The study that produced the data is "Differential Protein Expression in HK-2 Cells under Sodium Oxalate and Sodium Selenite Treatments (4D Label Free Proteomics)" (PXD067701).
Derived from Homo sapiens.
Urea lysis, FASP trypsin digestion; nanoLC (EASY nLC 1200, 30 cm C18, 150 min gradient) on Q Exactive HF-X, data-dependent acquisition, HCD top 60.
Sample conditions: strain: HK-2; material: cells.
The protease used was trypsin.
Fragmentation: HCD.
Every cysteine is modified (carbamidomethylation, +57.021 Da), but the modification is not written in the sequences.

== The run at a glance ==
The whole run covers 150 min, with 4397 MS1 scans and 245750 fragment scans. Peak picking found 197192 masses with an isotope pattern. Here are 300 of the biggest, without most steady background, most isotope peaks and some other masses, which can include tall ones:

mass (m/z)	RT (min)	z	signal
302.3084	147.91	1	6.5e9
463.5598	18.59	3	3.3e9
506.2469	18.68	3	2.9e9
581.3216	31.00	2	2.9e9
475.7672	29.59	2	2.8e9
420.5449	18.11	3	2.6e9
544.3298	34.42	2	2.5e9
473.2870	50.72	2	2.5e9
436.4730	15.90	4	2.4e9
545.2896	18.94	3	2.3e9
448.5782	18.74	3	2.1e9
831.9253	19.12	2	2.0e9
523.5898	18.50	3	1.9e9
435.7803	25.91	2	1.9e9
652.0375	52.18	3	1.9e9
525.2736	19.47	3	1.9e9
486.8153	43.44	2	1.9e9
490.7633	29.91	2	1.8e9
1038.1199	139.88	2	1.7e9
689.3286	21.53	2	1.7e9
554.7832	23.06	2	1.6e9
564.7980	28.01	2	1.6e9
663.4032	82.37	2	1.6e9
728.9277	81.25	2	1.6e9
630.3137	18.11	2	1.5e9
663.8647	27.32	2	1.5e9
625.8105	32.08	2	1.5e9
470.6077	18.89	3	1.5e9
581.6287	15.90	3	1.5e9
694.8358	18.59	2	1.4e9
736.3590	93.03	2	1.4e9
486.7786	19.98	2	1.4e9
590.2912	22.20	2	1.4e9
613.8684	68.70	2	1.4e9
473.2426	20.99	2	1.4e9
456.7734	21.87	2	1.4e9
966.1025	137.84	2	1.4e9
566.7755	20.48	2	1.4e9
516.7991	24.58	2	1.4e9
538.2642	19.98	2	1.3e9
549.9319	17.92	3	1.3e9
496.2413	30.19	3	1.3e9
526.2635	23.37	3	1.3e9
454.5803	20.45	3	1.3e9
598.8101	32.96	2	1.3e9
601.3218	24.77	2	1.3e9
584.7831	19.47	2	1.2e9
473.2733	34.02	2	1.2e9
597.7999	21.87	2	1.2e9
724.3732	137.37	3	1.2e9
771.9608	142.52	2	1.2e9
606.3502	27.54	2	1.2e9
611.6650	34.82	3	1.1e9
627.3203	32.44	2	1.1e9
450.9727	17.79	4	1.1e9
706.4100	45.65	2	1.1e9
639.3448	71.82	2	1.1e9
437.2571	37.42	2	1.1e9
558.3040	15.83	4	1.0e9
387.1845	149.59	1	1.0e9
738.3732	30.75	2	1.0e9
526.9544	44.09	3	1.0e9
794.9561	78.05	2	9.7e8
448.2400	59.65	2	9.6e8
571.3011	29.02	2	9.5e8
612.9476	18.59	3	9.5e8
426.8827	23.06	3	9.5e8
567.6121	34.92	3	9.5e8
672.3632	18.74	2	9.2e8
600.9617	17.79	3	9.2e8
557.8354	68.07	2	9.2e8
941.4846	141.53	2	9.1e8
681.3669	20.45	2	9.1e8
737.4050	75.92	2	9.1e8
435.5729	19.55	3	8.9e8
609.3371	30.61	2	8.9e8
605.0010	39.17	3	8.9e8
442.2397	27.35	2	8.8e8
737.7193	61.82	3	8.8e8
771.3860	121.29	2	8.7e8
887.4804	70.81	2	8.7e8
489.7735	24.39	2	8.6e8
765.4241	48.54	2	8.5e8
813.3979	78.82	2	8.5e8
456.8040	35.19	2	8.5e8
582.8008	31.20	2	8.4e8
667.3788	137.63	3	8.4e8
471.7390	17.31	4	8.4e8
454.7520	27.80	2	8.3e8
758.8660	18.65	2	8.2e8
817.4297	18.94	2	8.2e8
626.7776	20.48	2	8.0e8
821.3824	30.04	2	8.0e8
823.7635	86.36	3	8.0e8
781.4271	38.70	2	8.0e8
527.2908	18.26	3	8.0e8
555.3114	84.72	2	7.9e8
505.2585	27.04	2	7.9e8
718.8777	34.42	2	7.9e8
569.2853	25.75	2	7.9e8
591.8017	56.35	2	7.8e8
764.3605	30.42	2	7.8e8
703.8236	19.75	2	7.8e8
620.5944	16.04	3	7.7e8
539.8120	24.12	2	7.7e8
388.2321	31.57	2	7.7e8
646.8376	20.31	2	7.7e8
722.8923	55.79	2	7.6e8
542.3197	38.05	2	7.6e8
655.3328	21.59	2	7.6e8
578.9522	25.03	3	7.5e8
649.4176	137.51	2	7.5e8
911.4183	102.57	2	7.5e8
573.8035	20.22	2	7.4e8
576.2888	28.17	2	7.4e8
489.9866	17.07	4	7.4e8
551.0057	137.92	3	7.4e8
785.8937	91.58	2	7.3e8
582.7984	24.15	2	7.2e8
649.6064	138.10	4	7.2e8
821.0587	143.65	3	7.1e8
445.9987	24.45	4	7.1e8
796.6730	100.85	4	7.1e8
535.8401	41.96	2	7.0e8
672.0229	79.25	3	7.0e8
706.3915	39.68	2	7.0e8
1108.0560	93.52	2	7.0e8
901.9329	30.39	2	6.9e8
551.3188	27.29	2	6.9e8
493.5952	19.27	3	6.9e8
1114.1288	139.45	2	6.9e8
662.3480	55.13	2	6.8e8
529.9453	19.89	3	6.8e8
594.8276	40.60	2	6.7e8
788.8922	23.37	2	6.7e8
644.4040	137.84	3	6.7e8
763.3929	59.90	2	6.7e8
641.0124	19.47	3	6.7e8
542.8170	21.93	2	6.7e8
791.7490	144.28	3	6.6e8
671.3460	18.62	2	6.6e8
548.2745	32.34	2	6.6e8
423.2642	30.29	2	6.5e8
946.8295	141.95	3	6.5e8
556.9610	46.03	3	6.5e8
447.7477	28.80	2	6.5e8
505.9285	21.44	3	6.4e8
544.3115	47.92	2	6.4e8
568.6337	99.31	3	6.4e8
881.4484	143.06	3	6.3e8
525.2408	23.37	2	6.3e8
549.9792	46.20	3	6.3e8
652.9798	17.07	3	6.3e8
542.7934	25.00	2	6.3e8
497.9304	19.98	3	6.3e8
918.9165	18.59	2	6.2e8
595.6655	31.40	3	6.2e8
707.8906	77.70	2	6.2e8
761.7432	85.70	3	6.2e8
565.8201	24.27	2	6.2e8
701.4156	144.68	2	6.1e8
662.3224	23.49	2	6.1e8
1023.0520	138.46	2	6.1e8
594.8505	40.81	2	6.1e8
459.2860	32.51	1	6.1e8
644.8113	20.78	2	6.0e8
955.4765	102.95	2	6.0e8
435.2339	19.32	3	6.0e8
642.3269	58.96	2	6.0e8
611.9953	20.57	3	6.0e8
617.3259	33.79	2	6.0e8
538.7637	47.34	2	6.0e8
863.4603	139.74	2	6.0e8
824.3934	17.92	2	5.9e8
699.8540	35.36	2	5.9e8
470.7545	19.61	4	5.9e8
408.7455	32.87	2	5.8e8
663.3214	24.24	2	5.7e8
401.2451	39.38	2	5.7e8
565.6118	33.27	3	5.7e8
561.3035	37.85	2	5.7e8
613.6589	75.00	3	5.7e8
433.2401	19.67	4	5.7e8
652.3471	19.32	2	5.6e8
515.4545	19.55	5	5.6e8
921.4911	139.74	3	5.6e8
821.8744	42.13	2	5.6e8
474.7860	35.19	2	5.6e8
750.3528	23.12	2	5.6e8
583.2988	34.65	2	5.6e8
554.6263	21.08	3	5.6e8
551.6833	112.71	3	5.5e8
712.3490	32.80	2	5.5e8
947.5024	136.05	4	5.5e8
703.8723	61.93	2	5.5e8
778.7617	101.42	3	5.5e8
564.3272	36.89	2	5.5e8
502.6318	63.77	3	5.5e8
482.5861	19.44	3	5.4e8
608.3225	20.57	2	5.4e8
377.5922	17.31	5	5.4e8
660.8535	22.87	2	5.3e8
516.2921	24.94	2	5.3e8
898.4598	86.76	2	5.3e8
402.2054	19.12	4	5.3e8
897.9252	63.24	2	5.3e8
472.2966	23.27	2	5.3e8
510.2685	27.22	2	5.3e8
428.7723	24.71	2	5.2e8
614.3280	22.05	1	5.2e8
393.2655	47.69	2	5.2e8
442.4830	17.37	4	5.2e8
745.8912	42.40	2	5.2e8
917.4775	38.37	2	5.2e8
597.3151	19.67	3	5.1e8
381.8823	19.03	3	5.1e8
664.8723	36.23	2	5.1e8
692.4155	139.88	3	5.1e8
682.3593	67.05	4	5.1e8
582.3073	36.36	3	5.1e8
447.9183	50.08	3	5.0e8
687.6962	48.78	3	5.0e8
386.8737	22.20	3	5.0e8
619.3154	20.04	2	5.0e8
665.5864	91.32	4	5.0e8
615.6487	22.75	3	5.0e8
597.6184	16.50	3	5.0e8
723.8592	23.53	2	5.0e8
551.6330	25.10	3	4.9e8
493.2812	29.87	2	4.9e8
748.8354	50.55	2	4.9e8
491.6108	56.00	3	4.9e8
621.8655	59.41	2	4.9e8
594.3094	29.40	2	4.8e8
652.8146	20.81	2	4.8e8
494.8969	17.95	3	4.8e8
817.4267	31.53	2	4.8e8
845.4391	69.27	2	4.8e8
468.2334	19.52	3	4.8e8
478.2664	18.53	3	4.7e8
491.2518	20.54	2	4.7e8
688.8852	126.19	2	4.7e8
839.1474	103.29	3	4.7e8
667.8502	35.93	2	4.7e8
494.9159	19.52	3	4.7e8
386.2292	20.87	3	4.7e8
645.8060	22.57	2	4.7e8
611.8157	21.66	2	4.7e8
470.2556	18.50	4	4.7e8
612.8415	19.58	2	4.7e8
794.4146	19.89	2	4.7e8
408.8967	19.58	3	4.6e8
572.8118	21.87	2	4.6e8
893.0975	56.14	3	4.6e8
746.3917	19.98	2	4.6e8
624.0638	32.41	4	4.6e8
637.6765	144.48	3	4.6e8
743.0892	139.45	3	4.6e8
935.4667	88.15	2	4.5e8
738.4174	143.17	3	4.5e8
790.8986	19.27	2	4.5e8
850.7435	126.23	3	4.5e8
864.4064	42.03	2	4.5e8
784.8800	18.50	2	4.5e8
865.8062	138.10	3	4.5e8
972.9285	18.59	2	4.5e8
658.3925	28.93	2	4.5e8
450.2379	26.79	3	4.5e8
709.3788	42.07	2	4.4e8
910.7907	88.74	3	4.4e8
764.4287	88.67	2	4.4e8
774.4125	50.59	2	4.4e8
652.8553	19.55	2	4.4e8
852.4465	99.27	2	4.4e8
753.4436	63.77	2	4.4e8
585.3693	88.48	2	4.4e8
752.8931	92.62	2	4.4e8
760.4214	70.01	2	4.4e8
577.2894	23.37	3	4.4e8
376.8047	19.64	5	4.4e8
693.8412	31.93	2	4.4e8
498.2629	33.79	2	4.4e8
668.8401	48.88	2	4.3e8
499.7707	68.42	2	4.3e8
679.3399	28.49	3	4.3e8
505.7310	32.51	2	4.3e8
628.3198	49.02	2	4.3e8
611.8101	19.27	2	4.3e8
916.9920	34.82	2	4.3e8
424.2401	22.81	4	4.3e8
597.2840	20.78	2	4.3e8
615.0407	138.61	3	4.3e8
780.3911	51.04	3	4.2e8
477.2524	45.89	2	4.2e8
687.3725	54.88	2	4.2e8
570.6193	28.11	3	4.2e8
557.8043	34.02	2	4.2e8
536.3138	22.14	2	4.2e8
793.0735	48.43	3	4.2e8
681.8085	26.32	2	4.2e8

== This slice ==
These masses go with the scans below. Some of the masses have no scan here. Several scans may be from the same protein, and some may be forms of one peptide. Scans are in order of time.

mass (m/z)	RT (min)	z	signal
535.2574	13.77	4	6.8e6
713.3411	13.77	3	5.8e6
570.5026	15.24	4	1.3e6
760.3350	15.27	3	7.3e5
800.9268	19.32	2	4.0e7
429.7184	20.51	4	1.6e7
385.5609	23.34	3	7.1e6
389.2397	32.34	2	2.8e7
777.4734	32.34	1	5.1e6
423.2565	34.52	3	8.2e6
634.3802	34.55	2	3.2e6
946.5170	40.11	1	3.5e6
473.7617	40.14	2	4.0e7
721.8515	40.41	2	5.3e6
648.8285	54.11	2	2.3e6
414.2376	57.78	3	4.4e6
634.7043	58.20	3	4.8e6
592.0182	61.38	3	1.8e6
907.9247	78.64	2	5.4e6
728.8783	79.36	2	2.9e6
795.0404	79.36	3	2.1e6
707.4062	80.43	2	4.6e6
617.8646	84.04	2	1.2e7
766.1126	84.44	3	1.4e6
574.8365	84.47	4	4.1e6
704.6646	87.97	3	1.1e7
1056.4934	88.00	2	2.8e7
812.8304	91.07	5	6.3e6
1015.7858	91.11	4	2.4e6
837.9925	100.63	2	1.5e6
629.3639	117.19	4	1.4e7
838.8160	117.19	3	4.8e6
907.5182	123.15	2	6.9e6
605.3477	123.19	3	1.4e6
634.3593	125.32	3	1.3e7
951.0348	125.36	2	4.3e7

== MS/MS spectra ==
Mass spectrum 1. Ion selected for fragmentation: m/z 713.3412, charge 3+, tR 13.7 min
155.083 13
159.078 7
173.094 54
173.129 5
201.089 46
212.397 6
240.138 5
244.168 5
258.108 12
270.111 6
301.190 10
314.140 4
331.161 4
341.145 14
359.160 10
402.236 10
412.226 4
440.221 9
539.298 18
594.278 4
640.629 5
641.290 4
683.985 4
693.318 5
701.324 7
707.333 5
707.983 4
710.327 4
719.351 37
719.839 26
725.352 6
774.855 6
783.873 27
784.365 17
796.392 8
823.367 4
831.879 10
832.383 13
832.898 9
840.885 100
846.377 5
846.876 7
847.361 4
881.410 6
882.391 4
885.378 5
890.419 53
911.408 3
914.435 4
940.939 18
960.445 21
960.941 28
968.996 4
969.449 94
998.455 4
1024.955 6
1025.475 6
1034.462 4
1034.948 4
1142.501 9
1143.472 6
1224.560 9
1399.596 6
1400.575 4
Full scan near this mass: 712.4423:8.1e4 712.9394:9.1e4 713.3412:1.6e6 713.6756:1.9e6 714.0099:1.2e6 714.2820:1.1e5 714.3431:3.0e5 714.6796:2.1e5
Potential peptides:
1. AEGTVNEGRPESDAADHTGPK (99%)
Protein: Mitochondrial assembly of ribosomal large subunit protein 1 (MALSU1, Q96EH3)
Peak annotations: GP internal (155.083); GT internal (159.078); a2 (173.094); b2 (201.089); y2 (244.168); b3 (258.108); y3 (301.190); a4 (331.161); b4-H2O (341.145); b4 (359.160); y4 (402.236); b5-H2O (440.221); y5 (539.298); b7 (701.324); parent-H2O 3+ (707.333); y14-H2O 2+ (710.327); y14 2+ (719.351); y7 (725.352); y15-H2O 2+ (774.855); y15 2+ (783.873); y8 (796.392); y16-H2O 2+ (831.879); y16-NH3 2+ (832.383); y16 2+ (840.885); y17-H2O 2+ (881.410); y17 2+ (890.419); y9 (911.408); b9 (914.435); y18 2+ (940.939); y19-H2O 2+ (960.445); y19-NH3 2+ (960.941); y19 2+ (969.449); y10 (998.455); y20-H2O 2+ (1024.955); y20-NH3 2+ (1025.475); y12 (1224.560)

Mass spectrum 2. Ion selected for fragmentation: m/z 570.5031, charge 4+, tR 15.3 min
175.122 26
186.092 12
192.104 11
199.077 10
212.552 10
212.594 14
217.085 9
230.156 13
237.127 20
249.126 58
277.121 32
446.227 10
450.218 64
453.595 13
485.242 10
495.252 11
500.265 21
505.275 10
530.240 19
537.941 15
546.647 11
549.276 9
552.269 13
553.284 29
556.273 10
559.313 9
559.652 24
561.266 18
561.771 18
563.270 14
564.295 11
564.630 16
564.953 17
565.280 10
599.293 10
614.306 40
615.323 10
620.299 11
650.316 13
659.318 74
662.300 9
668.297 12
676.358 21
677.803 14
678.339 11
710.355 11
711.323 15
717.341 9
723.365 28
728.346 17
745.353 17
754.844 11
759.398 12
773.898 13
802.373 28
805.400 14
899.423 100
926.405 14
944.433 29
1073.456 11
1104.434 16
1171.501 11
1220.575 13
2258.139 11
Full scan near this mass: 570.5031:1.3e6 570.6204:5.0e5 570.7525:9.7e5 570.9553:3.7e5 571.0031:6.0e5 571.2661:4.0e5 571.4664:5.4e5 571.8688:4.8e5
Potential peptides:
1. FEEQNRAESECPGMNTHSR (90%)
Protein: Microphthalmia-associated transcription factor (MITF, O75030)
Peak annotations: y1 (175.122); a2 (249.126); b2 (277.121); y8 2+ (450.218); y4 (500.265); y9 2+ (530.240); y5 (614.306); y17 3+ (668.297); y6 (745.353); y7 (802.373); y8 (899.423)

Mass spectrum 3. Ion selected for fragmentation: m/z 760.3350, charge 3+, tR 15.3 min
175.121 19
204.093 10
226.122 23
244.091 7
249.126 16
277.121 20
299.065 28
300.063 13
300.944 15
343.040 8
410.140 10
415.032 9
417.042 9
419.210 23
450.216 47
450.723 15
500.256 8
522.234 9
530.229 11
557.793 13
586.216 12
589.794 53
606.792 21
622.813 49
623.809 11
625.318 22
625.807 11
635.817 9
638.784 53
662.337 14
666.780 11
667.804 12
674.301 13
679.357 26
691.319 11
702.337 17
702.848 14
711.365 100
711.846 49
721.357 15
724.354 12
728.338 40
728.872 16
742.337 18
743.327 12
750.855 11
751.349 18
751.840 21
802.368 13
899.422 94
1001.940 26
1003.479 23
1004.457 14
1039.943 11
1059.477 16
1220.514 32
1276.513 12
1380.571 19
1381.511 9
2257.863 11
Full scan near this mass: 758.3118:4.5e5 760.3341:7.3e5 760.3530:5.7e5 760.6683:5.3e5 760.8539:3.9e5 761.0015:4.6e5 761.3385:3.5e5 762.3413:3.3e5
Same neutral mass as scan 2, at another charge and at about the same time. Shared peaks include scan 2's b2, y1, y4, y7, y8, y8 2+ and y9 2+.
Potential peptides:
1. FEEQNRAESECPGMNTHSR (90%)
Protein: Microphthalmia-associated transcription factor (MITF, O75030)
Peak annotations: y1 (175.121); a2 (249.126); b2 (277.121); y8 2+ (450.216); y4 (500.256); y9 2+ (530.229); y7 (802.368); y8 (899.422); y17 2+ (1001.940); b8 (1004.457); y9 (1059.477); b10 (1220.514); b11 (1380.571)

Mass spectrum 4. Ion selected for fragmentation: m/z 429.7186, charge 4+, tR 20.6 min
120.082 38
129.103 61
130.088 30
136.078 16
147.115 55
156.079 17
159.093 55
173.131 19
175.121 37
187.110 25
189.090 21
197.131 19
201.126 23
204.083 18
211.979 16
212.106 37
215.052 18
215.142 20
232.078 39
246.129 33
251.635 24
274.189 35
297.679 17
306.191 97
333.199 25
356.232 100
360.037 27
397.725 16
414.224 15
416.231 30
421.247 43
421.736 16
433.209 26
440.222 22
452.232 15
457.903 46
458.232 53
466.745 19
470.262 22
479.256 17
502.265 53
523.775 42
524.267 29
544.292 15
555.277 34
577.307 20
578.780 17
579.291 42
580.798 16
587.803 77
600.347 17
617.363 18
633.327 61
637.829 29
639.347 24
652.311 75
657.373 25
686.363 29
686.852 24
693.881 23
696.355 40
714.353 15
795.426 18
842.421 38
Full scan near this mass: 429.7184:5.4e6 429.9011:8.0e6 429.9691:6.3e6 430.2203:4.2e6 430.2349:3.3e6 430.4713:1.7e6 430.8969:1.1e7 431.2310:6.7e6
Potential peptides:
1. ACLPNLDHVGHPTER (99%)
Protein: NADH-cytochrome b5 reductase 3 (CYB5R3, P00387)
Peak annotations: y1 (175.121); a2 (204.083); b2 (232.078); y4 2+ (251.635); PNLD internal (440.222); y12 3+ (457.903); y8-NH3 2+ (458.232); y8 2+ (466.745); y4 (502.265); y9 2+ (524.267); y10 2+ (580.798); y11 2+ (637.829); b6-NH3 (652.311); y12 2+ (686.363); y6 (696.355); y7 (795.426)

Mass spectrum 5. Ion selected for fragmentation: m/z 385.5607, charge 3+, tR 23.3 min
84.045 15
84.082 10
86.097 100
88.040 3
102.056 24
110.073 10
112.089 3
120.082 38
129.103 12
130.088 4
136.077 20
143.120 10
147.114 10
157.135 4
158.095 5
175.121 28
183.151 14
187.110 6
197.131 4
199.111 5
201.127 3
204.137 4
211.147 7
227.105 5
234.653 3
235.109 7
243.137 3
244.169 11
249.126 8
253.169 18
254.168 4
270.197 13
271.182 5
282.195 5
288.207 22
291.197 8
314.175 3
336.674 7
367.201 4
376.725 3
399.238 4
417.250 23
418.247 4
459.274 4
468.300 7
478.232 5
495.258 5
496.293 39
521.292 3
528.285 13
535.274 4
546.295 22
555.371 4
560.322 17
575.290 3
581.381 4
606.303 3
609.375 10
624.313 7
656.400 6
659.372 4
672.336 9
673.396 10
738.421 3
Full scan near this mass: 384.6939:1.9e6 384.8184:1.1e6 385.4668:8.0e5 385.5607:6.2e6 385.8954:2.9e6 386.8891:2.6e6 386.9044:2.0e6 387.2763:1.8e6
Potential peptides:
1. LRPELEELR (99%)
Protein: NADH-cytochrome b5 reductase 3 (CYB5R3, P00387)
Peak annotations: imm. E-H2O (84.045); imm. L/I (86.097); imm. E (102.056); imm. R-NH3 (112.089); y1-NH3 (158.095); y1 (175.121); PE-CO internal (199.111); PE internal (227.105); EL internal (243.137); b2-NH3 (253.169); b2 (270.197); y2-NH3 (271.182); y2 (288.207); y3-H2O (399.238); y3 (417.250); a4 (468.300); b4 (496.293); y8 2+ (521.292); y4-H2O (528.285); y4 (546.295); a5 (581.381); b5 (609.375); y5 (659.372); b6 (738.421)

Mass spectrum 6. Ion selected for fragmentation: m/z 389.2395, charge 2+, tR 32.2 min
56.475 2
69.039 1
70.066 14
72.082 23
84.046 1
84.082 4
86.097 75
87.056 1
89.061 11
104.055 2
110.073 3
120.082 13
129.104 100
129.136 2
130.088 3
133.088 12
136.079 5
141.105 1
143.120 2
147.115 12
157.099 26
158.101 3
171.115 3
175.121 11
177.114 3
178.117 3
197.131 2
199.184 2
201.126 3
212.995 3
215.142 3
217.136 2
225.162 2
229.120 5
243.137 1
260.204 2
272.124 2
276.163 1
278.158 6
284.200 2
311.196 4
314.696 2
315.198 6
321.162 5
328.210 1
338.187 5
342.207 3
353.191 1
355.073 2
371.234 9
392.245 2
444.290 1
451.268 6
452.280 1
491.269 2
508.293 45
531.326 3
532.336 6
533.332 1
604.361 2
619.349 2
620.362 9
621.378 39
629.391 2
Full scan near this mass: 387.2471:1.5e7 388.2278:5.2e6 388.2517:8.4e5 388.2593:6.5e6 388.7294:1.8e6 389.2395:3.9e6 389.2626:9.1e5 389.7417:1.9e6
Potential peptides:
1. GVLGLYR (98%)
Protein: Tricarboxylate transport protein, mitochondrial (SLC25A1, P53007)
Peak annotations: imm. V (72.082); imm. L/I (86.097); a2 (129.104); imm. Y (136.079); LG-CO internal (143.120); b2 (157.099); b2 M+1 (158.101); LG internal (171.115); y1 (175.121); LGL internal (284.200); y5 2+ (311.196); y2-NH3 (321.162); y2 (338.187); y3 (451.268); y4-NH3 (491.269); y4 (508.293); y5-NH3 (604.361); y5 (621.378)

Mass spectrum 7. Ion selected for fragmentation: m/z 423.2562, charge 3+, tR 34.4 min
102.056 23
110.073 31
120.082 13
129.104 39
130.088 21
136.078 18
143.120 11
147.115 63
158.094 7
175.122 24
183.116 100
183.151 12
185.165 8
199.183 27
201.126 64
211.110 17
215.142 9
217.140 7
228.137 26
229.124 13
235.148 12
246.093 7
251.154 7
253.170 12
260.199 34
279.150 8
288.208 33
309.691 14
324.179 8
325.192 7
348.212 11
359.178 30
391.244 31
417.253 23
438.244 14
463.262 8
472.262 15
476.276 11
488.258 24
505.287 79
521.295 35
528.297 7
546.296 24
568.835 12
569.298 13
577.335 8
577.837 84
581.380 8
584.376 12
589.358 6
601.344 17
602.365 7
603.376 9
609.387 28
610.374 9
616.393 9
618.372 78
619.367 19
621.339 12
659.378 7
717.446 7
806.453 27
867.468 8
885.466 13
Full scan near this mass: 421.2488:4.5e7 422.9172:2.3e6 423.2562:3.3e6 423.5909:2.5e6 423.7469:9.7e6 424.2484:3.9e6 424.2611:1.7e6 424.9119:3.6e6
Relative to scan 5, the neutral mass is about 113.09 Da heavier. Recurring here: scan 5's y1, y2, y3, y4, y5 and y8 2+. Shifted by that mass: that scan's b4 to 609.387 (b5 here).
Potential peptides:
1. LLRPELEELR (99%)
Protein: NADH-cytochrome b5 reductase 3 (CYB5R3, P00387)
Peak annotations: imm. E (102.056); y1-NH3 (158.094); y1 (175.122); a2 (199.183); y2 (288.208); y3 (417.253); y8 2+ (521.295); y4 (546.296); y9-H2O 2+ (568.835); y9 2+ (577.837); b5 (609.387); y5 (659.378); y7-H2O (867.468)

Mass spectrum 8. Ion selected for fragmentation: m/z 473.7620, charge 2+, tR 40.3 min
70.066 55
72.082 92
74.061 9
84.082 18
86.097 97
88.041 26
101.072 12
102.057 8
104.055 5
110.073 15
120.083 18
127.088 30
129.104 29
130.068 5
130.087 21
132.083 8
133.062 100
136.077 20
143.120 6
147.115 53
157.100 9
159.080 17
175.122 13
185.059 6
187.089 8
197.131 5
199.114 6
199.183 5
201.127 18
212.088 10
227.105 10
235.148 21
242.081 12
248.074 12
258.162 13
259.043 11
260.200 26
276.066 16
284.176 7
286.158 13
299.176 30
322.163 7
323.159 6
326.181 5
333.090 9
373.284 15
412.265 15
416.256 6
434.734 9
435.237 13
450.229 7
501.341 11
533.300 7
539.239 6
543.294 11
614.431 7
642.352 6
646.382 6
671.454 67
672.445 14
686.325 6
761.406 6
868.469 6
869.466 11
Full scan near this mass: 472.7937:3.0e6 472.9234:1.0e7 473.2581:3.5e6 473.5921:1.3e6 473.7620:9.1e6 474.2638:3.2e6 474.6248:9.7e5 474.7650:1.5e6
Potential peptides:
1. DCGLQILK (99%)
Protein: Tricarboxylate transport protein, mitochondrial (SLC25A1, P53007)
Peak annotations: imm. K-NH3 (84.082); imm. L/I (86.097); a1 (88.041); imm. Q (101.072); y1-H2O (129.104); y1-NH3 (130.087); y1 (147.115); a2 (248.074); y2 (260.200); b2 (276.066); GLQ internal (299.176); b3 (333.090); y3 (373.284); y4 (501.341); y5 (614.431); y6 (671.454)

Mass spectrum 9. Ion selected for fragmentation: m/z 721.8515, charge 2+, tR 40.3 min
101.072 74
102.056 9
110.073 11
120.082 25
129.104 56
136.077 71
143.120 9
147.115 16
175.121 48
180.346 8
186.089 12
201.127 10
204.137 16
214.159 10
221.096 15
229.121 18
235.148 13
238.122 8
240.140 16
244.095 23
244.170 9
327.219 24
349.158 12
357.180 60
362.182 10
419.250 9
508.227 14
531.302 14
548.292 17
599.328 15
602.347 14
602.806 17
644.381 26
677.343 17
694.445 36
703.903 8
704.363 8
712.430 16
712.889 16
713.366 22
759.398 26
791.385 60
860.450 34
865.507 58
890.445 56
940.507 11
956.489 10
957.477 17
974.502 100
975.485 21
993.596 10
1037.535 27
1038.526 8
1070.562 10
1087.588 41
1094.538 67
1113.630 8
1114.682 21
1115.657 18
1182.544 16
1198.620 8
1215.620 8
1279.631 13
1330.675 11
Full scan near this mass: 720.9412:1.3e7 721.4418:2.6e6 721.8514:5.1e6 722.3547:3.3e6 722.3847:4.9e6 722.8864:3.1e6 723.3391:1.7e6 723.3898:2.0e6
Potential peptides:
1. YGQGFVNEEMIR (99%)
Protein: NADH-cytochrome b5 reductase 3 (CYB5R3, P00387)
Peak annotations: imm. Q (101.072); imm. E (102.056); imm. F (120.082); imm. Y (136.077); y1 (175.121); b2 (221.096); b3 (349.158); y3 (419.250); y4 (548.292); y10-H2O 2+ (602.806); y5 (677.343); y6 (791.385); y7 (890.445); y8 (1037.535); y9 (1094.538); y11 (1279.631)

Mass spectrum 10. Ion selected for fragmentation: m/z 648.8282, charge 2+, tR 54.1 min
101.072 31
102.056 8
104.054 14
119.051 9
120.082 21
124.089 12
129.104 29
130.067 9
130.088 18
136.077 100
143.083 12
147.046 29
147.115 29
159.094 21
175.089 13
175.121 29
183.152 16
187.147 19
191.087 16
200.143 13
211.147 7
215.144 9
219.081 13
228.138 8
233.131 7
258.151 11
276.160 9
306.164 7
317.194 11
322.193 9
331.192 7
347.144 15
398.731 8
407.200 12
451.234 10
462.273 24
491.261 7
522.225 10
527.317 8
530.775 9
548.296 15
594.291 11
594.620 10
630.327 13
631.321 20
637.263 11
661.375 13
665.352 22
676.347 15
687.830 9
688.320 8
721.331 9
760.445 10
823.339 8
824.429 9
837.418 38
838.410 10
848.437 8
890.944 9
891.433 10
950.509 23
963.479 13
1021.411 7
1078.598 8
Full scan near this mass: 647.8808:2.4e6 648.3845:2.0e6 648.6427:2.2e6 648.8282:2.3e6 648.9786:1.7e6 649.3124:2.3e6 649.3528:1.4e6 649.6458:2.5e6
Potential peptides:
1. SMQIGDTIEFR (99%)
Protein: NADH-cytochrome b5 reductase 3 (CYB5R3, P00387)
Peak annotations: imm. Q (101.072); imm. E (102.056); imm. M (104.054); imm. F (120.082); y1 (175.121); a2 (191.087); b2 (219.081); y2 (322.193); b3 (347.144); y3 (451.234); y9-H2O 2+ (530.775); y5 (665.352); y7 (837.418); y8 (950.509)

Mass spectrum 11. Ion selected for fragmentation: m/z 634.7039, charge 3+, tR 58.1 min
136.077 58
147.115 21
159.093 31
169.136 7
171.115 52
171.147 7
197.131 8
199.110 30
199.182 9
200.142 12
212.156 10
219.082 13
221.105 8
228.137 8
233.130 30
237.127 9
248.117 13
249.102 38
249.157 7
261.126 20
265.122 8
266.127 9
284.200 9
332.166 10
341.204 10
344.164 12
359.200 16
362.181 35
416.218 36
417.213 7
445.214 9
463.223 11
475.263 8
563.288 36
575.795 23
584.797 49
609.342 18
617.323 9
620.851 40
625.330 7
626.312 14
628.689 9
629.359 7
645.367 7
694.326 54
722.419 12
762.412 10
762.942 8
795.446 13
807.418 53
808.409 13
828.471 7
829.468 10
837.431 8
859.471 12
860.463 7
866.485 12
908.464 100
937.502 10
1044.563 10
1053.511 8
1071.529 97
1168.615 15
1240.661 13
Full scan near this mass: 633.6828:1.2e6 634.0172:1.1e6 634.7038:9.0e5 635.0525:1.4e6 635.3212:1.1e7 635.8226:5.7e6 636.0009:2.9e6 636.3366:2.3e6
Potential peptides:
1. QHILGLPVGQHIYLSAR (70%)
Protein: NADH-cytochrome b5 reductase 3 (CYB5R3, P00387), if the peptide is right
Peak annotations: imm. Y (136.077); b2-H2O (248.117); b2-NH3 (249.102); b2 (266.127); ILG internal (284.200); b3-NH3 (362.181); b4-NH3 (475.263); y5 (609.342); y11 2+ (620.851); parent-H2O 3+ (628.689); b6-NH3 (645.367); y6 (722.419); y7 (859.471); y9 (1044.563); y11 (1240.661)

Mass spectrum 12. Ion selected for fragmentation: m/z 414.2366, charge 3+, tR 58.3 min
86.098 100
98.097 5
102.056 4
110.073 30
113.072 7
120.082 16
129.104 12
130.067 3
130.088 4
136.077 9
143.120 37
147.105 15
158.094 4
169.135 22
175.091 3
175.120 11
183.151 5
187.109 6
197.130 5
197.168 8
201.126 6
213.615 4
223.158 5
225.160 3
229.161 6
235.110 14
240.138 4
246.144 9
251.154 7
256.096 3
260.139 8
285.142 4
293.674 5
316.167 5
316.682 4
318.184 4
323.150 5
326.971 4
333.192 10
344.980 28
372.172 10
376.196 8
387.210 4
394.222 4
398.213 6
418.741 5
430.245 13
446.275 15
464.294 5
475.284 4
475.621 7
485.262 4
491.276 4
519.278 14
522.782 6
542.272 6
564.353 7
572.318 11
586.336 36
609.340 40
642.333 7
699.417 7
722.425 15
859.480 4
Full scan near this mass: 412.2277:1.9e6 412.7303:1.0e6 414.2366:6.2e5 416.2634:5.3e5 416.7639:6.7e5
Potential peptides:
1. PVGQHIYLSAR (99%)
Protein: NADH-cytochrome b5 reductase 3 (CYB5R3, P00387)
Peak annotations: imm. L/I (86.098); imm. H (110.073); imm. Y (136.077); y1-NH3 (158.094); a2 (169.135); y1 (175.120); b2 (197.130); LS internal (201.126); HI-CO internal (223.158); HI internal (251.154); b5 2+ (260.139); y3-NH3 (316.167); b6 2+ (316.682); GQH internal (323.150); y3 (333.192); b7 2+ (398.213); y7 2+ (430.245); y4 (446.275); y8-H2O 2+ (485.262); a5 (491.276); b5 (519.278); y9 2+ (522.782); QHIY internal (542.272); y10 2+ (572.318); y5 (609.340); y6 (722.425); y7 (859.480)

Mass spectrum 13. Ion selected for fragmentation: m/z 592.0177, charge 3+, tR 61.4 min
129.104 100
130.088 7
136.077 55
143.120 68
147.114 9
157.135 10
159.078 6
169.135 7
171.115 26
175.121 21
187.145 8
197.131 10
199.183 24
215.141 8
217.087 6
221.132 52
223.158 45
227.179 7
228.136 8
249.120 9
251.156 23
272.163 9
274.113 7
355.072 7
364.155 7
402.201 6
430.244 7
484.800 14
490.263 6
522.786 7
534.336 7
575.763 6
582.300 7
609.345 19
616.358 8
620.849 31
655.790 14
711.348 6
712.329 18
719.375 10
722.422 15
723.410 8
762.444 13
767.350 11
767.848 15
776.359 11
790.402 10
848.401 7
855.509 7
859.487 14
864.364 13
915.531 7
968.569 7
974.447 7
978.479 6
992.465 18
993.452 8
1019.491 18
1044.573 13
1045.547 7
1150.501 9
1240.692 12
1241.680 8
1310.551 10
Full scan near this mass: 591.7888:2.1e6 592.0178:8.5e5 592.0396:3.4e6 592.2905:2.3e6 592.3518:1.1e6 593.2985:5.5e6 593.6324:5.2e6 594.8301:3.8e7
Against scan 12, the neutral mass is about 533.34 Da heavier. Shared peaks include scan 12's y1, y5, y6, y7, y7 2+ and y9 2+.
Potential peptides:
1. HILGLPVGQHIYLSAR (90%)
Protein: NADH-cytochrome b5 reductase 3 (CYB5R3, P00387)
Peak annotations: imm. Y (136.077); y1 (175.121); a2 (223.158); b2 (251.156); LSA internal (272.163); y7 2+ (430.244); y9 2+ (522.786); b5 (534.336); y5 (609.345); y11 2+ (620.849); y6 (722.422); y14 2+ (762.444); y7 (859.487); b9 (915.531); y9 (1044.573); y11 (1240.692)

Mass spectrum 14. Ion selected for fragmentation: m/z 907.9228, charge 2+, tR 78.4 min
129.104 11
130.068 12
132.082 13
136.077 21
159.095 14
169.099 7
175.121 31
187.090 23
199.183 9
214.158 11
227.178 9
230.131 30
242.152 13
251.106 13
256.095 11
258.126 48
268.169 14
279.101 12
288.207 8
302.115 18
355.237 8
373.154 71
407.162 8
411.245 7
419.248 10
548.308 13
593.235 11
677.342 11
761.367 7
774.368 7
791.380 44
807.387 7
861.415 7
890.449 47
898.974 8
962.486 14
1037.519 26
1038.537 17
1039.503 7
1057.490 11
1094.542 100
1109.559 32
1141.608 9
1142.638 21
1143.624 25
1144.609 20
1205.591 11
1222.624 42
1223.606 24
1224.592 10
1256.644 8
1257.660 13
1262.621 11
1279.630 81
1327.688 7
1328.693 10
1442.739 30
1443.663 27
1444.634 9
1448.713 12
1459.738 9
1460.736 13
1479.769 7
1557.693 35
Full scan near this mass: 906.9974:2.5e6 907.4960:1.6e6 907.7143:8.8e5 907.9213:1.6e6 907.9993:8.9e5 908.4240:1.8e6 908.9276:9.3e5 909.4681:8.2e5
Relative to scan 9, this peptide measures about 372.14 Da heavier. The peaks in common include that scan's y1, y3, y5, y6, y7, y8, y9 and y11.
Potential peptides:
1. AWDYGQGFVNEEMIR (99%)
Protein: NADH-cytochrome b5 reductase 3 (CYB5R3, P00387)
Peak annotations: imm. Y (136.077); imm. W (159.095); y1 (175.121); a2 (230.131); DY-CO internal (251.106); b2 (258.126); DY internal (279.101); y2 (288.207); WD internal (302.115); b3 (373.154); y3 (419.248); y5 (677.342); y6 (791.380); y7 (890.449); y8 (1037.519); y9 (1094.542); y11 (1279.630)

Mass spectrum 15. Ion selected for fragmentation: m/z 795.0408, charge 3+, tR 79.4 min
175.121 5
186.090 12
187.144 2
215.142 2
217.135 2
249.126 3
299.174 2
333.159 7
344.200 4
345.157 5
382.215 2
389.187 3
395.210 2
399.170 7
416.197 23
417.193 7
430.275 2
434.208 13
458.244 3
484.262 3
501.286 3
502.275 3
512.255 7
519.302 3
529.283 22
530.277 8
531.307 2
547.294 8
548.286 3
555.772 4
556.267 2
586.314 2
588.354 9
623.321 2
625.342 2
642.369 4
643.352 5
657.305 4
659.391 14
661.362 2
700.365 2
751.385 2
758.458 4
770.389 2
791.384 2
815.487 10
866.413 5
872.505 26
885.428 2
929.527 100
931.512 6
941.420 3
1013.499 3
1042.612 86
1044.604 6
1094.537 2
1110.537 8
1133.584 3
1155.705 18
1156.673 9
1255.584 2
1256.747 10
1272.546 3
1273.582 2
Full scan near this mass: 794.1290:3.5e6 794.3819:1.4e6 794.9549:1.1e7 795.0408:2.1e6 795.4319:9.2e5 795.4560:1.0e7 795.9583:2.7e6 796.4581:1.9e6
Relative to scan 14, the neutral mass is about 568.27 Da heavier. Shared peaks include that scan's y1, y6 and y9. Moved by the same mass: scan 14's b3 to 941.420 (b8 here).
Potential peptides:
1. DRAPEAWDYGQGFVNEEMIR (70%)
Protein: NADH-cytochrome b5 reductase 3 (CYB5R3, P00387), if the peptide is right
Peak annotations: y1 (175.121); y4-H2O (530.277); y4 (548.286); y6 (791.384); b8 (941.420); y9 (1094.537); b11-NH3 (1272.546)

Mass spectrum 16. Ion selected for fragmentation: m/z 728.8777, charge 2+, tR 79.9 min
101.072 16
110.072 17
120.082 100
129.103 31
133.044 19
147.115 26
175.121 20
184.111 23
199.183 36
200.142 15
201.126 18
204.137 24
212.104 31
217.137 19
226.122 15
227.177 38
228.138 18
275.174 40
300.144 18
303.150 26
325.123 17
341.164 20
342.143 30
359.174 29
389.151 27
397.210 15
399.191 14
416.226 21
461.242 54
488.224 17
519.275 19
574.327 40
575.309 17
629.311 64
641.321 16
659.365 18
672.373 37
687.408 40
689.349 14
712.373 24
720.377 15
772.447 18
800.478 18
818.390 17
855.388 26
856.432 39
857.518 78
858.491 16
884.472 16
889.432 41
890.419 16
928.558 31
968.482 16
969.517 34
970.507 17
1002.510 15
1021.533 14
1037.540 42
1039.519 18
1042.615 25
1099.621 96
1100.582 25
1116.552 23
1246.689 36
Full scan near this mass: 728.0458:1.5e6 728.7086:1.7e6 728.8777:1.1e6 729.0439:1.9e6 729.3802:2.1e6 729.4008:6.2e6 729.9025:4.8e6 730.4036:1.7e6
Potential peptides:
1. DICVIQVPPEMR (90%)
Protein: Mitochondrial assembly of ribosomal large subunit protein 1 (MALSU1, Q96EH3)
Peak annotations: imm. Q (101.072); imm. C(cam) (133.044); y1 (175.121); a2 (201.126); b3 (389.151); b4 (488.224); y5 (629.311); y7 (856.432); y8 (969.517)
Likely also present: NPFGNAGLLLGEAGK (2+), giving y1 (147.115); y2 (204.137); b2 (212.104); y3 (275.174); b3 (359.174); y5 (461.242); y7 (687.408); y9 (857.518); b9 (884.472); y12 (1099.621); y13 (1246.689)

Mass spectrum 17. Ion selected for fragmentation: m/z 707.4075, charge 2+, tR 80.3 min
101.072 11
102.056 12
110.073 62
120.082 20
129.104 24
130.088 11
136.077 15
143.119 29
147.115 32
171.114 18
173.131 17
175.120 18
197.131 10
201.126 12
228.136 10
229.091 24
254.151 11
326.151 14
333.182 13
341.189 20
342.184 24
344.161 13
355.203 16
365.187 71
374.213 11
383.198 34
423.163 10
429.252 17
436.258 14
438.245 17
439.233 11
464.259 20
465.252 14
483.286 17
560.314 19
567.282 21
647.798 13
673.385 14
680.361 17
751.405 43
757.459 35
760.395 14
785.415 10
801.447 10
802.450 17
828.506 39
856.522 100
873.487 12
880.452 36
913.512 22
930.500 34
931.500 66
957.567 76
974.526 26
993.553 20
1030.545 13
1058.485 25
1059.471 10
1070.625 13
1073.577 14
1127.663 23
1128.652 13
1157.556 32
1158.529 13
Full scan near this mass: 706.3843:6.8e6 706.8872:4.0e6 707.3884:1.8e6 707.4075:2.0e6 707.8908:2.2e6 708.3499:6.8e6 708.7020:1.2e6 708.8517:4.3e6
Potential peptides:
1. AGGTGITPMLQVIR (85%)
Protein: NADH-cytochrome b5 reductase 3 (CYB5R3, P00387)
Peak annotations: a2 (101.072); y1 (175.120); b5-H2O (326.151); b5 (344.161); b6-H2O (439.233); y7 (856.522); y8 (957.567); y9 (1070.625); y10 (1127.663)

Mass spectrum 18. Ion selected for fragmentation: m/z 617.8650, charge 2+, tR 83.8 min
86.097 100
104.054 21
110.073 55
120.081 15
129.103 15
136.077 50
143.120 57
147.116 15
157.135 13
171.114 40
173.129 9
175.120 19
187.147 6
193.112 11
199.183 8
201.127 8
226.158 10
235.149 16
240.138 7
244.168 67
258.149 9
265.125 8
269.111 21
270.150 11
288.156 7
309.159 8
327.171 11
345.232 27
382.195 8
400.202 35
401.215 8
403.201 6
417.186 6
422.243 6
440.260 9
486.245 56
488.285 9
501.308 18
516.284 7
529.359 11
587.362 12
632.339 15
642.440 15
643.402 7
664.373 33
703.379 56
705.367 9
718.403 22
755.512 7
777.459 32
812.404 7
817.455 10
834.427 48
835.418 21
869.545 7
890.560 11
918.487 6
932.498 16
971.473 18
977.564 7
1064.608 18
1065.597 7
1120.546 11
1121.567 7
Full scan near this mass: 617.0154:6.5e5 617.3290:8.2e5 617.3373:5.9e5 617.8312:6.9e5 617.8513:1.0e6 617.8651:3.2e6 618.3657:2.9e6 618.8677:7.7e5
Potential peptides:
1. GLSSLLYGSIPK (99%)
Protein: Tricarboxylate transport protein, mitochondrial (SLC25A1, P53007)
Peak annotations: imm. L/I (86.097); y1-H2O (129.103); imm. Y (136.077); a2 (143.120); y1 (147.116); b2 (171.114); y2-H2O (226.158); b3-H2O (240.138); y2 (244.168); b3 (258.149); LSS-H2O internal (270.150); LSS internal (288.156); b4-H2O (327.171); b5-H2O (440.260); y5 (501.308); y6 (664.373); y7 (777.459); y10 (1064.608)

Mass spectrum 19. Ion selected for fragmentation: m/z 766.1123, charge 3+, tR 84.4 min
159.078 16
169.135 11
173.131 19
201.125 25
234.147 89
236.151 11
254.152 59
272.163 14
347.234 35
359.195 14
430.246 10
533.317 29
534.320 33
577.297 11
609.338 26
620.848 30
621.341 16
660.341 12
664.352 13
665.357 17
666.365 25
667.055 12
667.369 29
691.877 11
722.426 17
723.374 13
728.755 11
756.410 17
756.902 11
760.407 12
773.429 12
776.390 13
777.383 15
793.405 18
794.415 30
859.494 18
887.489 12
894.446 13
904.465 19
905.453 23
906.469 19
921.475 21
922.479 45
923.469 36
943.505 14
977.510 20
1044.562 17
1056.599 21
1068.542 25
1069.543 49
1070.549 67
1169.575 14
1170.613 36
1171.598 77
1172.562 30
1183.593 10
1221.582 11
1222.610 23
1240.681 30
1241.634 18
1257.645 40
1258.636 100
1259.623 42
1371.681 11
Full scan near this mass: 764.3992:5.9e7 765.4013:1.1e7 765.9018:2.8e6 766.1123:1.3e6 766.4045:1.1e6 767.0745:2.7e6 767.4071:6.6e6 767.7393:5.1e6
Relative to scan 13, the neutral mass is about 522.28 Da heavier. Recurring here: scan 13's y5, y6, y7, y7 2+, y9, y11 and y11 2+. Moved by the same mass: that scan's b2 to 773.429 (b7 here).
Potential peptides:
1. LPSPQHILGLPVGQHIYLSAR (90%)
Protein: NADH-cytochrome b5 reductase 3 (CYB5R3, P00387)
Peak annotations: y7 2+ (430.246); y5 (609.338); y11 2+ (620.848); b6 (660.341); y6 (722.426); b7-NH3 (756.410); b7 (773.429); y7 (859.494); y9 (1044.562); y11 (1240.681)

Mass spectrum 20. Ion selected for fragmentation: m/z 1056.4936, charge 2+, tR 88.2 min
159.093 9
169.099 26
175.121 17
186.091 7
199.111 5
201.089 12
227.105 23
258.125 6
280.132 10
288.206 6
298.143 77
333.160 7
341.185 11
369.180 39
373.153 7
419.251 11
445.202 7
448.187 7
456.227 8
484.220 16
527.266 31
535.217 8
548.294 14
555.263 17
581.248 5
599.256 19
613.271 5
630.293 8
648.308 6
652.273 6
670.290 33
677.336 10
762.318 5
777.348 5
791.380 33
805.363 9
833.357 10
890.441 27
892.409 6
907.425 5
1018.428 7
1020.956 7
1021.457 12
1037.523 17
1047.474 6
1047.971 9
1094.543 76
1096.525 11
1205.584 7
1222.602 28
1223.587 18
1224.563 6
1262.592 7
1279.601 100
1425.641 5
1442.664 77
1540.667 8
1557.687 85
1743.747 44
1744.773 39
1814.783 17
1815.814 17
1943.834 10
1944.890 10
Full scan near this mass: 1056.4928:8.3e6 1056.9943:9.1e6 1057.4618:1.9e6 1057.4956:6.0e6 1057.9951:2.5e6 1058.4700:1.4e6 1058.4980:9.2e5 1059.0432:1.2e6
Compared with scan 14, the neutral mass is about 297.14 Da heavier. Recurring here: scan 14's y1, y2, y3, y5, y6, y7, y8 and y9. Moved by the same mass: that scan's b2 to 555.263 (b5 here), b3 to 670.290 (b6 here).
Potential peptides:
1. APEAWDYGQGFVNEEMIR (99%)
Protein: NADH-cytochrome b5 reductase 3 (CYB5R3, P00387)
Peak annotations: imm. W (159.093); b2 (169.099); y1 (175.121); GQ internal (186.091); PE-CO internal (199.111); EA internal (201.089); PE internal (227.105); AW internal (258.125); b3-H2O (280.132); y2 (288.206); b3 (298.143); QGF internal (333.160); a4 (341.185); b4 (369.180); AWD internal (373.153); y3 (419.251); a5 (527.266); y4 (548.294); b5 (555.263); PEAWD internal (599.256); b6-H2O (652.273); b6 (670.290); y5 (677.336); PEAWDY internal (762.318); y6 (791.380); a7 (805.363); b7 (833.357); y7 (890.441); b9 (1018.428); y17 2+ (1020.956); y17 2+ M+1 (1021.457); y8 (1037.523); parent-H2O 2+ (1047.474); parent-NH3 2+ (1047.971); y9 (1094.543); y10-NH3 (1205.584); y10 (1222.602); y11-NH3 (1262.592); y12-NH3 (1425.641); y13-NH3 (1540.667)

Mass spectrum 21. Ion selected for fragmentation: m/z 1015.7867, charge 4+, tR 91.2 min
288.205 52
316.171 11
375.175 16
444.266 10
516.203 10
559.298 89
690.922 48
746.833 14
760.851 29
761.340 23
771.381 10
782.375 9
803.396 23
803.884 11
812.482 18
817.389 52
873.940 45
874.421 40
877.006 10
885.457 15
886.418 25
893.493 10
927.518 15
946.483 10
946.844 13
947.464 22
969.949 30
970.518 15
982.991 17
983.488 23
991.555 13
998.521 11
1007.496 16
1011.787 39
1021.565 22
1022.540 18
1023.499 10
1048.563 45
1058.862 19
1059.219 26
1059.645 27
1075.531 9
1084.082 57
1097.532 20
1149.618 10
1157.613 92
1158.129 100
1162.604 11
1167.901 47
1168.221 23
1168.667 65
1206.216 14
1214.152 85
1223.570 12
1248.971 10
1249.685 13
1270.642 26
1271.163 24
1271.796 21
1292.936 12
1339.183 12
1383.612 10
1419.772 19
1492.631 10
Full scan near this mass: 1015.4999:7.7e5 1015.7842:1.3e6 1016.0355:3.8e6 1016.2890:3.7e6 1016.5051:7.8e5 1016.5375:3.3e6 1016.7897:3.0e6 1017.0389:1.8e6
Potential peptides:
1. AIMKDPDDHTVCHLLFANQTEKDILLRPELEELR (99%)
Protein: NADH-cytochrome b5 reductase 3 (CYB5R3, P00387)
Peak annotations: y2 (288.205); b3 (316.171); b4 (444.266); b5 (559.298); y11 2+ (690.922); b13 2+ (760.851); b7 (771.381); y13 2+ (812.482); b14 2+ (817.389); b15 2+ (873.940); y14 2+ (877.006); y7 (885.457); b8 (886.418); y15 2+ (927.518); b16 2+ (947.464); b17 2+ (982.991); b17 2+ M+1 (983.488); y16 2+ (991.555); y17 2+ (1048.563); b27 3+ (1059.219); y18 2+ (1084.082); y19 2+ (1157.613); y20 2+ (1214.152); b11 (1223.570); y31 3+ (1248.971); b12 (1383.612)

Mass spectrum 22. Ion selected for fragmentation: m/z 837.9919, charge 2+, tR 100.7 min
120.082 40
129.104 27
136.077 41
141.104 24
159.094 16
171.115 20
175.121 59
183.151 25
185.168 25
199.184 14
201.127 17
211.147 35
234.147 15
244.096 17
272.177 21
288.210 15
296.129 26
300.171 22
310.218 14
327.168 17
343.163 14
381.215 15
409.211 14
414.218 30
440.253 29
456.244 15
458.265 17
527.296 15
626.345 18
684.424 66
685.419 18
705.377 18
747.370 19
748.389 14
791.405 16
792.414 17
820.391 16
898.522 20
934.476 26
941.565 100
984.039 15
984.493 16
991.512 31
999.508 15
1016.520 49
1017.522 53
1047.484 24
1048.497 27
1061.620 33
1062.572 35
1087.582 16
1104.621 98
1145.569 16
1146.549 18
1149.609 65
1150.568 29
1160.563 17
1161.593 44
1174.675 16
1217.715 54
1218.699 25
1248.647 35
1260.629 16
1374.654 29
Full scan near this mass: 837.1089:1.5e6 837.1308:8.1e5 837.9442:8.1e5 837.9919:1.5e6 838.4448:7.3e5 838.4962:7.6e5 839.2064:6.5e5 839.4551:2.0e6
Potential peptides:
1. GLSSLLYGSIPK(+43.01)AAVR (40%)
Protein: Tricarboxylate transport protein, mitochondrial (SLC25A1, P53007), if the peptide is right
Peak annotations: imm. Y (136.077); b2 (171.115); y1 (175.121); b4-H2O (327.168); b5-H2O (440.253); b5 (458.265); y6 (684.424); y9 (941.565); y10 (1104.621); y11 (1217.715)

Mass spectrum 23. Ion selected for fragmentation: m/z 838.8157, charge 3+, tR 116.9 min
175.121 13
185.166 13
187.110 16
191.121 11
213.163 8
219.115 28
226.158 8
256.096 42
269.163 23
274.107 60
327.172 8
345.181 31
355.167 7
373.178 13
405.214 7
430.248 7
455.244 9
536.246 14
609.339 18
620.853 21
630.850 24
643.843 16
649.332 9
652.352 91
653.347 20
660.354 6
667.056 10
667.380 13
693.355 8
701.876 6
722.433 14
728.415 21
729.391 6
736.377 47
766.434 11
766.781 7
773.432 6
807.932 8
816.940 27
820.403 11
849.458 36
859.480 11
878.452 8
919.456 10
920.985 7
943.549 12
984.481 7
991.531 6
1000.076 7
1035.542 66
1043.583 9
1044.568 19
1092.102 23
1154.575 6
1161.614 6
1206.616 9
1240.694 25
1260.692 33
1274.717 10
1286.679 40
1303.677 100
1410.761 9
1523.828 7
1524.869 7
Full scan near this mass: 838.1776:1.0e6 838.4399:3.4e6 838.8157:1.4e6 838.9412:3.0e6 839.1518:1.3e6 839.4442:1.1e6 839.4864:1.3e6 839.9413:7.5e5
Relative to scan 19, the neutral mass is about 218.11 Da heavier. Shared peaks include scan 19's y5, y6, y7, y7 2+, y9, y11 and y11 2+. Shifted by that mass: scan 19's b6 to 878.452 (b8 here), b7 to 991.531 (b9 here).
Potential peptides:
1. FALPSPQHILGLPVGQHIYLSAR (99%)
Protein: NADH-cytochrome b5 reductase 3 (CYB5R3, P00387)
Peak annotations: y1 (175.121); a2 (191.121); b2 (219.115); y7 2+ (430.248); y5 (609.339); y11 2+ (620.853); PSPQHI internal (660.354); y6 (722.433); y20 3+ (728.415); y7 (859.480); b8 (878.452); b9 (991.531); y18 2+ (1000.076); y19 2+ (1043.583); y9 (1044.568); y20 2+ (1092.102); y11 (1240.694); b12 (1274.717); y13 (1410.761)

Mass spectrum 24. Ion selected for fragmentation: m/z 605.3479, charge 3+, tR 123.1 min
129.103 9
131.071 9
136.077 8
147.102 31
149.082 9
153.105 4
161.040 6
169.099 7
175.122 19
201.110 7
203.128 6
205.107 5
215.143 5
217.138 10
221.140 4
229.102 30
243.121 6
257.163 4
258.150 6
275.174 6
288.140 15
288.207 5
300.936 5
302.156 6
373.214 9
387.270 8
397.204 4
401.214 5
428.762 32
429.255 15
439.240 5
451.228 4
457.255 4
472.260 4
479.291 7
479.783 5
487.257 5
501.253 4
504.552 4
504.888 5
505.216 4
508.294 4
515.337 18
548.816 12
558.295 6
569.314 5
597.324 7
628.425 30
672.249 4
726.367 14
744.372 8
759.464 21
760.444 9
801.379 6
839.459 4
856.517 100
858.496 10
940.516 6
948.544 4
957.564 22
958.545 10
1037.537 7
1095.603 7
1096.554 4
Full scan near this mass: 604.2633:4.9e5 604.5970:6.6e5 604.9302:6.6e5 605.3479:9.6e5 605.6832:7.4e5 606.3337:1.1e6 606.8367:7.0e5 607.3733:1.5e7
Compared with scan 17, the neutral mass is about 400.22 Da heavier. Recurring here: scan 17's y1, y7 and y8. Shifted by that mass: that scan's b5 to 744.372 (b9 here).
Potential peptides:
1. VGMIAGGTGITPMLQVIR (99%)
Protein: NADH-cytochrome b5 reductase 3 (CYB5R3, P00387)
Peak annotations: a2 (129.103); y1 (175.122); IT internal (215.143); PM internal (229.102); b3 (288.140); y2 (288.207); GMI internal (302.156); TGIT internal (373.214); y3 (387.270); y7 2+ (428.762); b5 (472.260); y8 2+ (479.291); y4 (515.337); PMLQV internal (569.314); y5 (628.425); b9-H2O (726.367); b9 (744.372); y6 (759.464); b10-H2O (839.459); y7 (856.517); b11-H2O (940.516); y8 (957.564); b12-H2O (1037.537)

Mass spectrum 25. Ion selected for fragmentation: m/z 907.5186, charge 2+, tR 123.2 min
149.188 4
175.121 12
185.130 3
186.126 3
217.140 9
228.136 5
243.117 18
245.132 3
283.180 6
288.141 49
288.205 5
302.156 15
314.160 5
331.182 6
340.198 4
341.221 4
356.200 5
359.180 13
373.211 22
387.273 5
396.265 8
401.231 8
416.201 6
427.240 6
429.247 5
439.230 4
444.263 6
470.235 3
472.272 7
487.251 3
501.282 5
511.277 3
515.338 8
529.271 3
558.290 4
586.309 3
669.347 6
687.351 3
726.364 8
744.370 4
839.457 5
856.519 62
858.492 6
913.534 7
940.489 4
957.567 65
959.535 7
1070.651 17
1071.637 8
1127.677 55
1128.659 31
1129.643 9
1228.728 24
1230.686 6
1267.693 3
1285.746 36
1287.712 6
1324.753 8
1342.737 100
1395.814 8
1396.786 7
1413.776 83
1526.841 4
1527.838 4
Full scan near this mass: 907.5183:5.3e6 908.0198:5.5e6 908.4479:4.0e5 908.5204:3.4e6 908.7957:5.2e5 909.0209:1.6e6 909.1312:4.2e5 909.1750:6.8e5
The same neutral mass as scan 24, in a different charge state and at about the same time. Shared peaks include that scan's b5, b9, y1, y2, y3, y4, y7 and y8.
Potential peptides:
1. VGMIAGGTGITPMLQVIR (99%)
Protein: NADH-cytochrome b5 reductase 3 (CYB5R3, P00387)
Peak annotations: y1 (175.121); IA internal (185.130); MI-CO internal (217.140); QV internal (228.136); MI internal (245.132); b3 (288.141); y2 (288.205); GMI internal (302.156); LQV internal (341.221); TGIT internal (373.211); y3 (387.273); b4 (401.231); b5 (472.272); b6-H2O (511.277); y4 (515.338); b7 (586.309); b8-H2O (669.347); b8 (687.351); b9-H2O (726.364); b9 (744.370); b10-H2O (839.457); y7 (856.519); b11-H2O (940.489); y8 (957.567); y9 (1070.651); y10 (1127.677); y11 (1228.728); y12 (1285.746); y13-H2O (1324.753); y13 (1342.737); y14-H2O (1395.814); y14-NH3 (1396.786); y14 (1413.776); b16 (1526.841); b16 M+1 (1527.838)

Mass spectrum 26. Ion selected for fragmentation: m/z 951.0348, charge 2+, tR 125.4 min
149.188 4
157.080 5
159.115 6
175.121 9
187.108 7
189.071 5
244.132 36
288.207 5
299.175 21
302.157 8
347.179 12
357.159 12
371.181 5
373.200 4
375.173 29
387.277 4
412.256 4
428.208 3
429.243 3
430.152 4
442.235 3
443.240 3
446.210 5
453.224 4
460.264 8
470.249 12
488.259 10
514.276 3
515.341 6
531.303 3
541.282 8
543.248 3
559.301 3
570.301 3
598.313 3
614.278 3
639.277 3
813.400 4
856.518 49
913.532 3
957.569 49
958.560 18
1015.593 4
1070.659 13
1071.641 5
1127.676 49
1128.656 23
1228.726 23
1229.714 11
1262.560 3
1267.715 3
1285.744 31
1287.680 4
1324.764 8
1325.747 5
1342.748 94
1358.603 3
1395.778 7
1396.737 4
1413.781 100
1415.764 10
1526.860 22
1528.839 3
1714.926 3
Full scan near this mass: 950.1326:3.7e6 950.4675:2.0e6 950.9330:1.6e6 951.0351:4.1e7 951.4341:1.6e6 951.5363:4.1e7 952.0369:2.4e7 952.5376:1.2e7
Relative to scan 25, this peptide measures about 87.03 Da heavier. The peaks in common include that scan's y4, y7, y8, y9, y10, y11, y12 and y13. Moved by the same mass: that scan's b3 to 375.173 (b4 here), b4 to 488.259 (b5 here), b5 to 559.301 (b6 here).
Potential peptides:
1. SVGMIAGGTGITPMLQVIR (99%)
Protein: NADH-cytochrome b5 reductase 3 (CYB5R3, P00387)
Peak annotations: a2 (159.115); y1 (175.121); b2 (187.108); GM internal (189.071); b3 (244.132); y2 (288.207); IAGG internal (299.175); GMI internal (302.157); a4 (347.179); b4-H2O (357.159); b4 (375.173); y3 (387.277); ITPM internal (443.240); a5 (460.264); b5-H2O (470.249); b5 (488.259); y4 (515.341); a6 (531.303); b6-H2O (541.282); b6 (559.301); b7-H2O (598.313); b10-H2O (813.400); y7 (856.518); y8 (957.569); y9 (1070.659); y10 (1127.676); y11 (1228.726); y12-H2O (1267.715); y12 (1285.744); y13-H2O (1324.764); y13-NH3 (1325.747); y13 (1342.748); y14-H2O (1395.778)

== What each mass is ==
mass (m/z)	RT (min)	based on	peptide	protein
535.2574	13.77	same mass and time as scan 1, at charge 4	AEGTVNEGRPESDAADHTGPK	MALSU1
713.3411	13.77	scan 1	AEGTVNEGRPESDAADHTGPK	MALSU1
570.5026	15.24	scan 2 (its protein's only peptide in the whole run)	FEEQNRAESECPGMNTHSR	MITF (rests on one peptide)
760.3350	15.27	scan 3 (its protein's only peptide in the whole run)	FEEQNRAESECPGMNTHSR	MITF (rests on one peptide)
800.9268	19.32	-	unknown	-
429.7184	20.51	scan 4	ACLPNLDHVGHPTER	CYB5R3
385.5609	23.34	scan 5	LRPELEELR	CYB5R3
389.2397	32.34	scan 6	GVLGLYR	SLC25A1
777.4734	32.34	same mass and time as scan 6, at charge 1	GVLGLYR	SLC25A1
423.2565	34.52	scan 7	LLRPELEELR	CYB5R3
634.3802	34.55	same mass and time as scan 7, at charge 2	LLRPELEELR	CYB5R3
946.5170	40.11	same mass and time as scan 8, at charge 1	DCGLQILK	SLC25A1
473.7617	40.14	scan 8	DCGLQILK	SLC25A1
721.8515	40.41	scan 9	YGQGFVNEEMIR	CYB5R3
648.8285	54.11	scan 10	SMQIGDTIEFR	CYB5R3
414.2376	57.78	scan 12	PVGQHIYLSAR	CYB5R3
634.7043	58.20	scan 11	QHILGLPVGQHIYLSAR (uncertain)	CYB5R3, if the peptide is right
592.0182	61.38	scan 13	HILGLPVGQHIYLSAR	CYB5R3
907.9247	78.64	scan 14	AWDYGQGFVNEEMIR	CYB5R3
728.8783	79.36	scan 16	DICVIQVPPEMR	MALSU1
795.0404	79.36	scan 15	DRAPEAWDYGQGFVNEEMIR (uncertain)	CYB5R3, if the peptide is right
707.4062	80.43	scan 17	AGGTGITPMLQVIR	CYB5R3
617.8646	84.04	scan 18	GLSSLLYGSIPK	SLC25A1
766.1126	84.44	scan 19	LPSPQHILGLPVGQHIYLSAR	CYB5R3
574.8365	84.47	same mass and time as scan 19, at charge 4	LPSPQHILGLPVGQHIYLSAR	CYB5R3
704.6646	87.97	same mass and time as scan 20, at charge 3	APEAWDYGQGFVNEEMIR	CYB5R3
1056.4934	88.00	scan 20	APEAWDYGQGFVNEEMIR	CYB5R3
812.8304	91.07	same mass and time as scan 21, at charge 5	AIMKDPDDHTVCHLLFANQTEKDILLRPELEELR	CYB5R3
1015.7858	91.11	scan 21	AIMKDPDDHTVCHLLFANQTEKDILLRPELEELR	CYB5R3
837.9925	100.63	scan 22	GLSSLLYGSIPK(+43.01)AAVR (only a guess)	SLC25A1, if the peptide is right
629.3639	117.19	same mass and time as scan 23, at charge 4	FALPSPQHILGLPVGQHIYLSAR	CYB5R3
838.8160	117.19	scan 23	FALPSPQHILGLPVGQHIYLSAR	CYB5R3
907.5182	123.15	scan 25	VGMIAGGTGITPMLQVIR	CYB5R3
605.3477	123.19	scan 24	VGMIAGGTGITPMLQVIR	CYB5R3
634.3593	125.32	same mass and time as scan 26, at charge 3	SVGMIAGGTGITPMLQVIR	CYB5R3
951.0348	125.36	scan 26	SVGMIAGGTGITPMLQVIR	CYB5R3

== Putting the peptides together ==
- Scans 1 and 16: 2 peptides of Mitochondrial assembly of ribosomal large subunit protein 1 (MALSU1, Q96EH3). These scans cover residues 71-91 and 108-119 of its 234 residues.
- Scans 4, 5, 7, 9, 10, 12, 13, 14, 17, 19, 20, 21, 23, 24, 25 and 26: 15 peptides of NADH-cytochrome b5 reductase 3 (CYB5R3, P00387). These scans cover residues 62-84, 133-143, 174-226, 242-259 and 283-297 of its 301 residues. Scans 11 and 15 may belong here too.
- Scans 6, 8 and 18: 3 peptides of Tricarboxylate transport protein, mitochondrial (SLC25A1, P53007). These scans cover residues 79-97 and 261-268 of its 311 residues. Scan 22 may belong here too.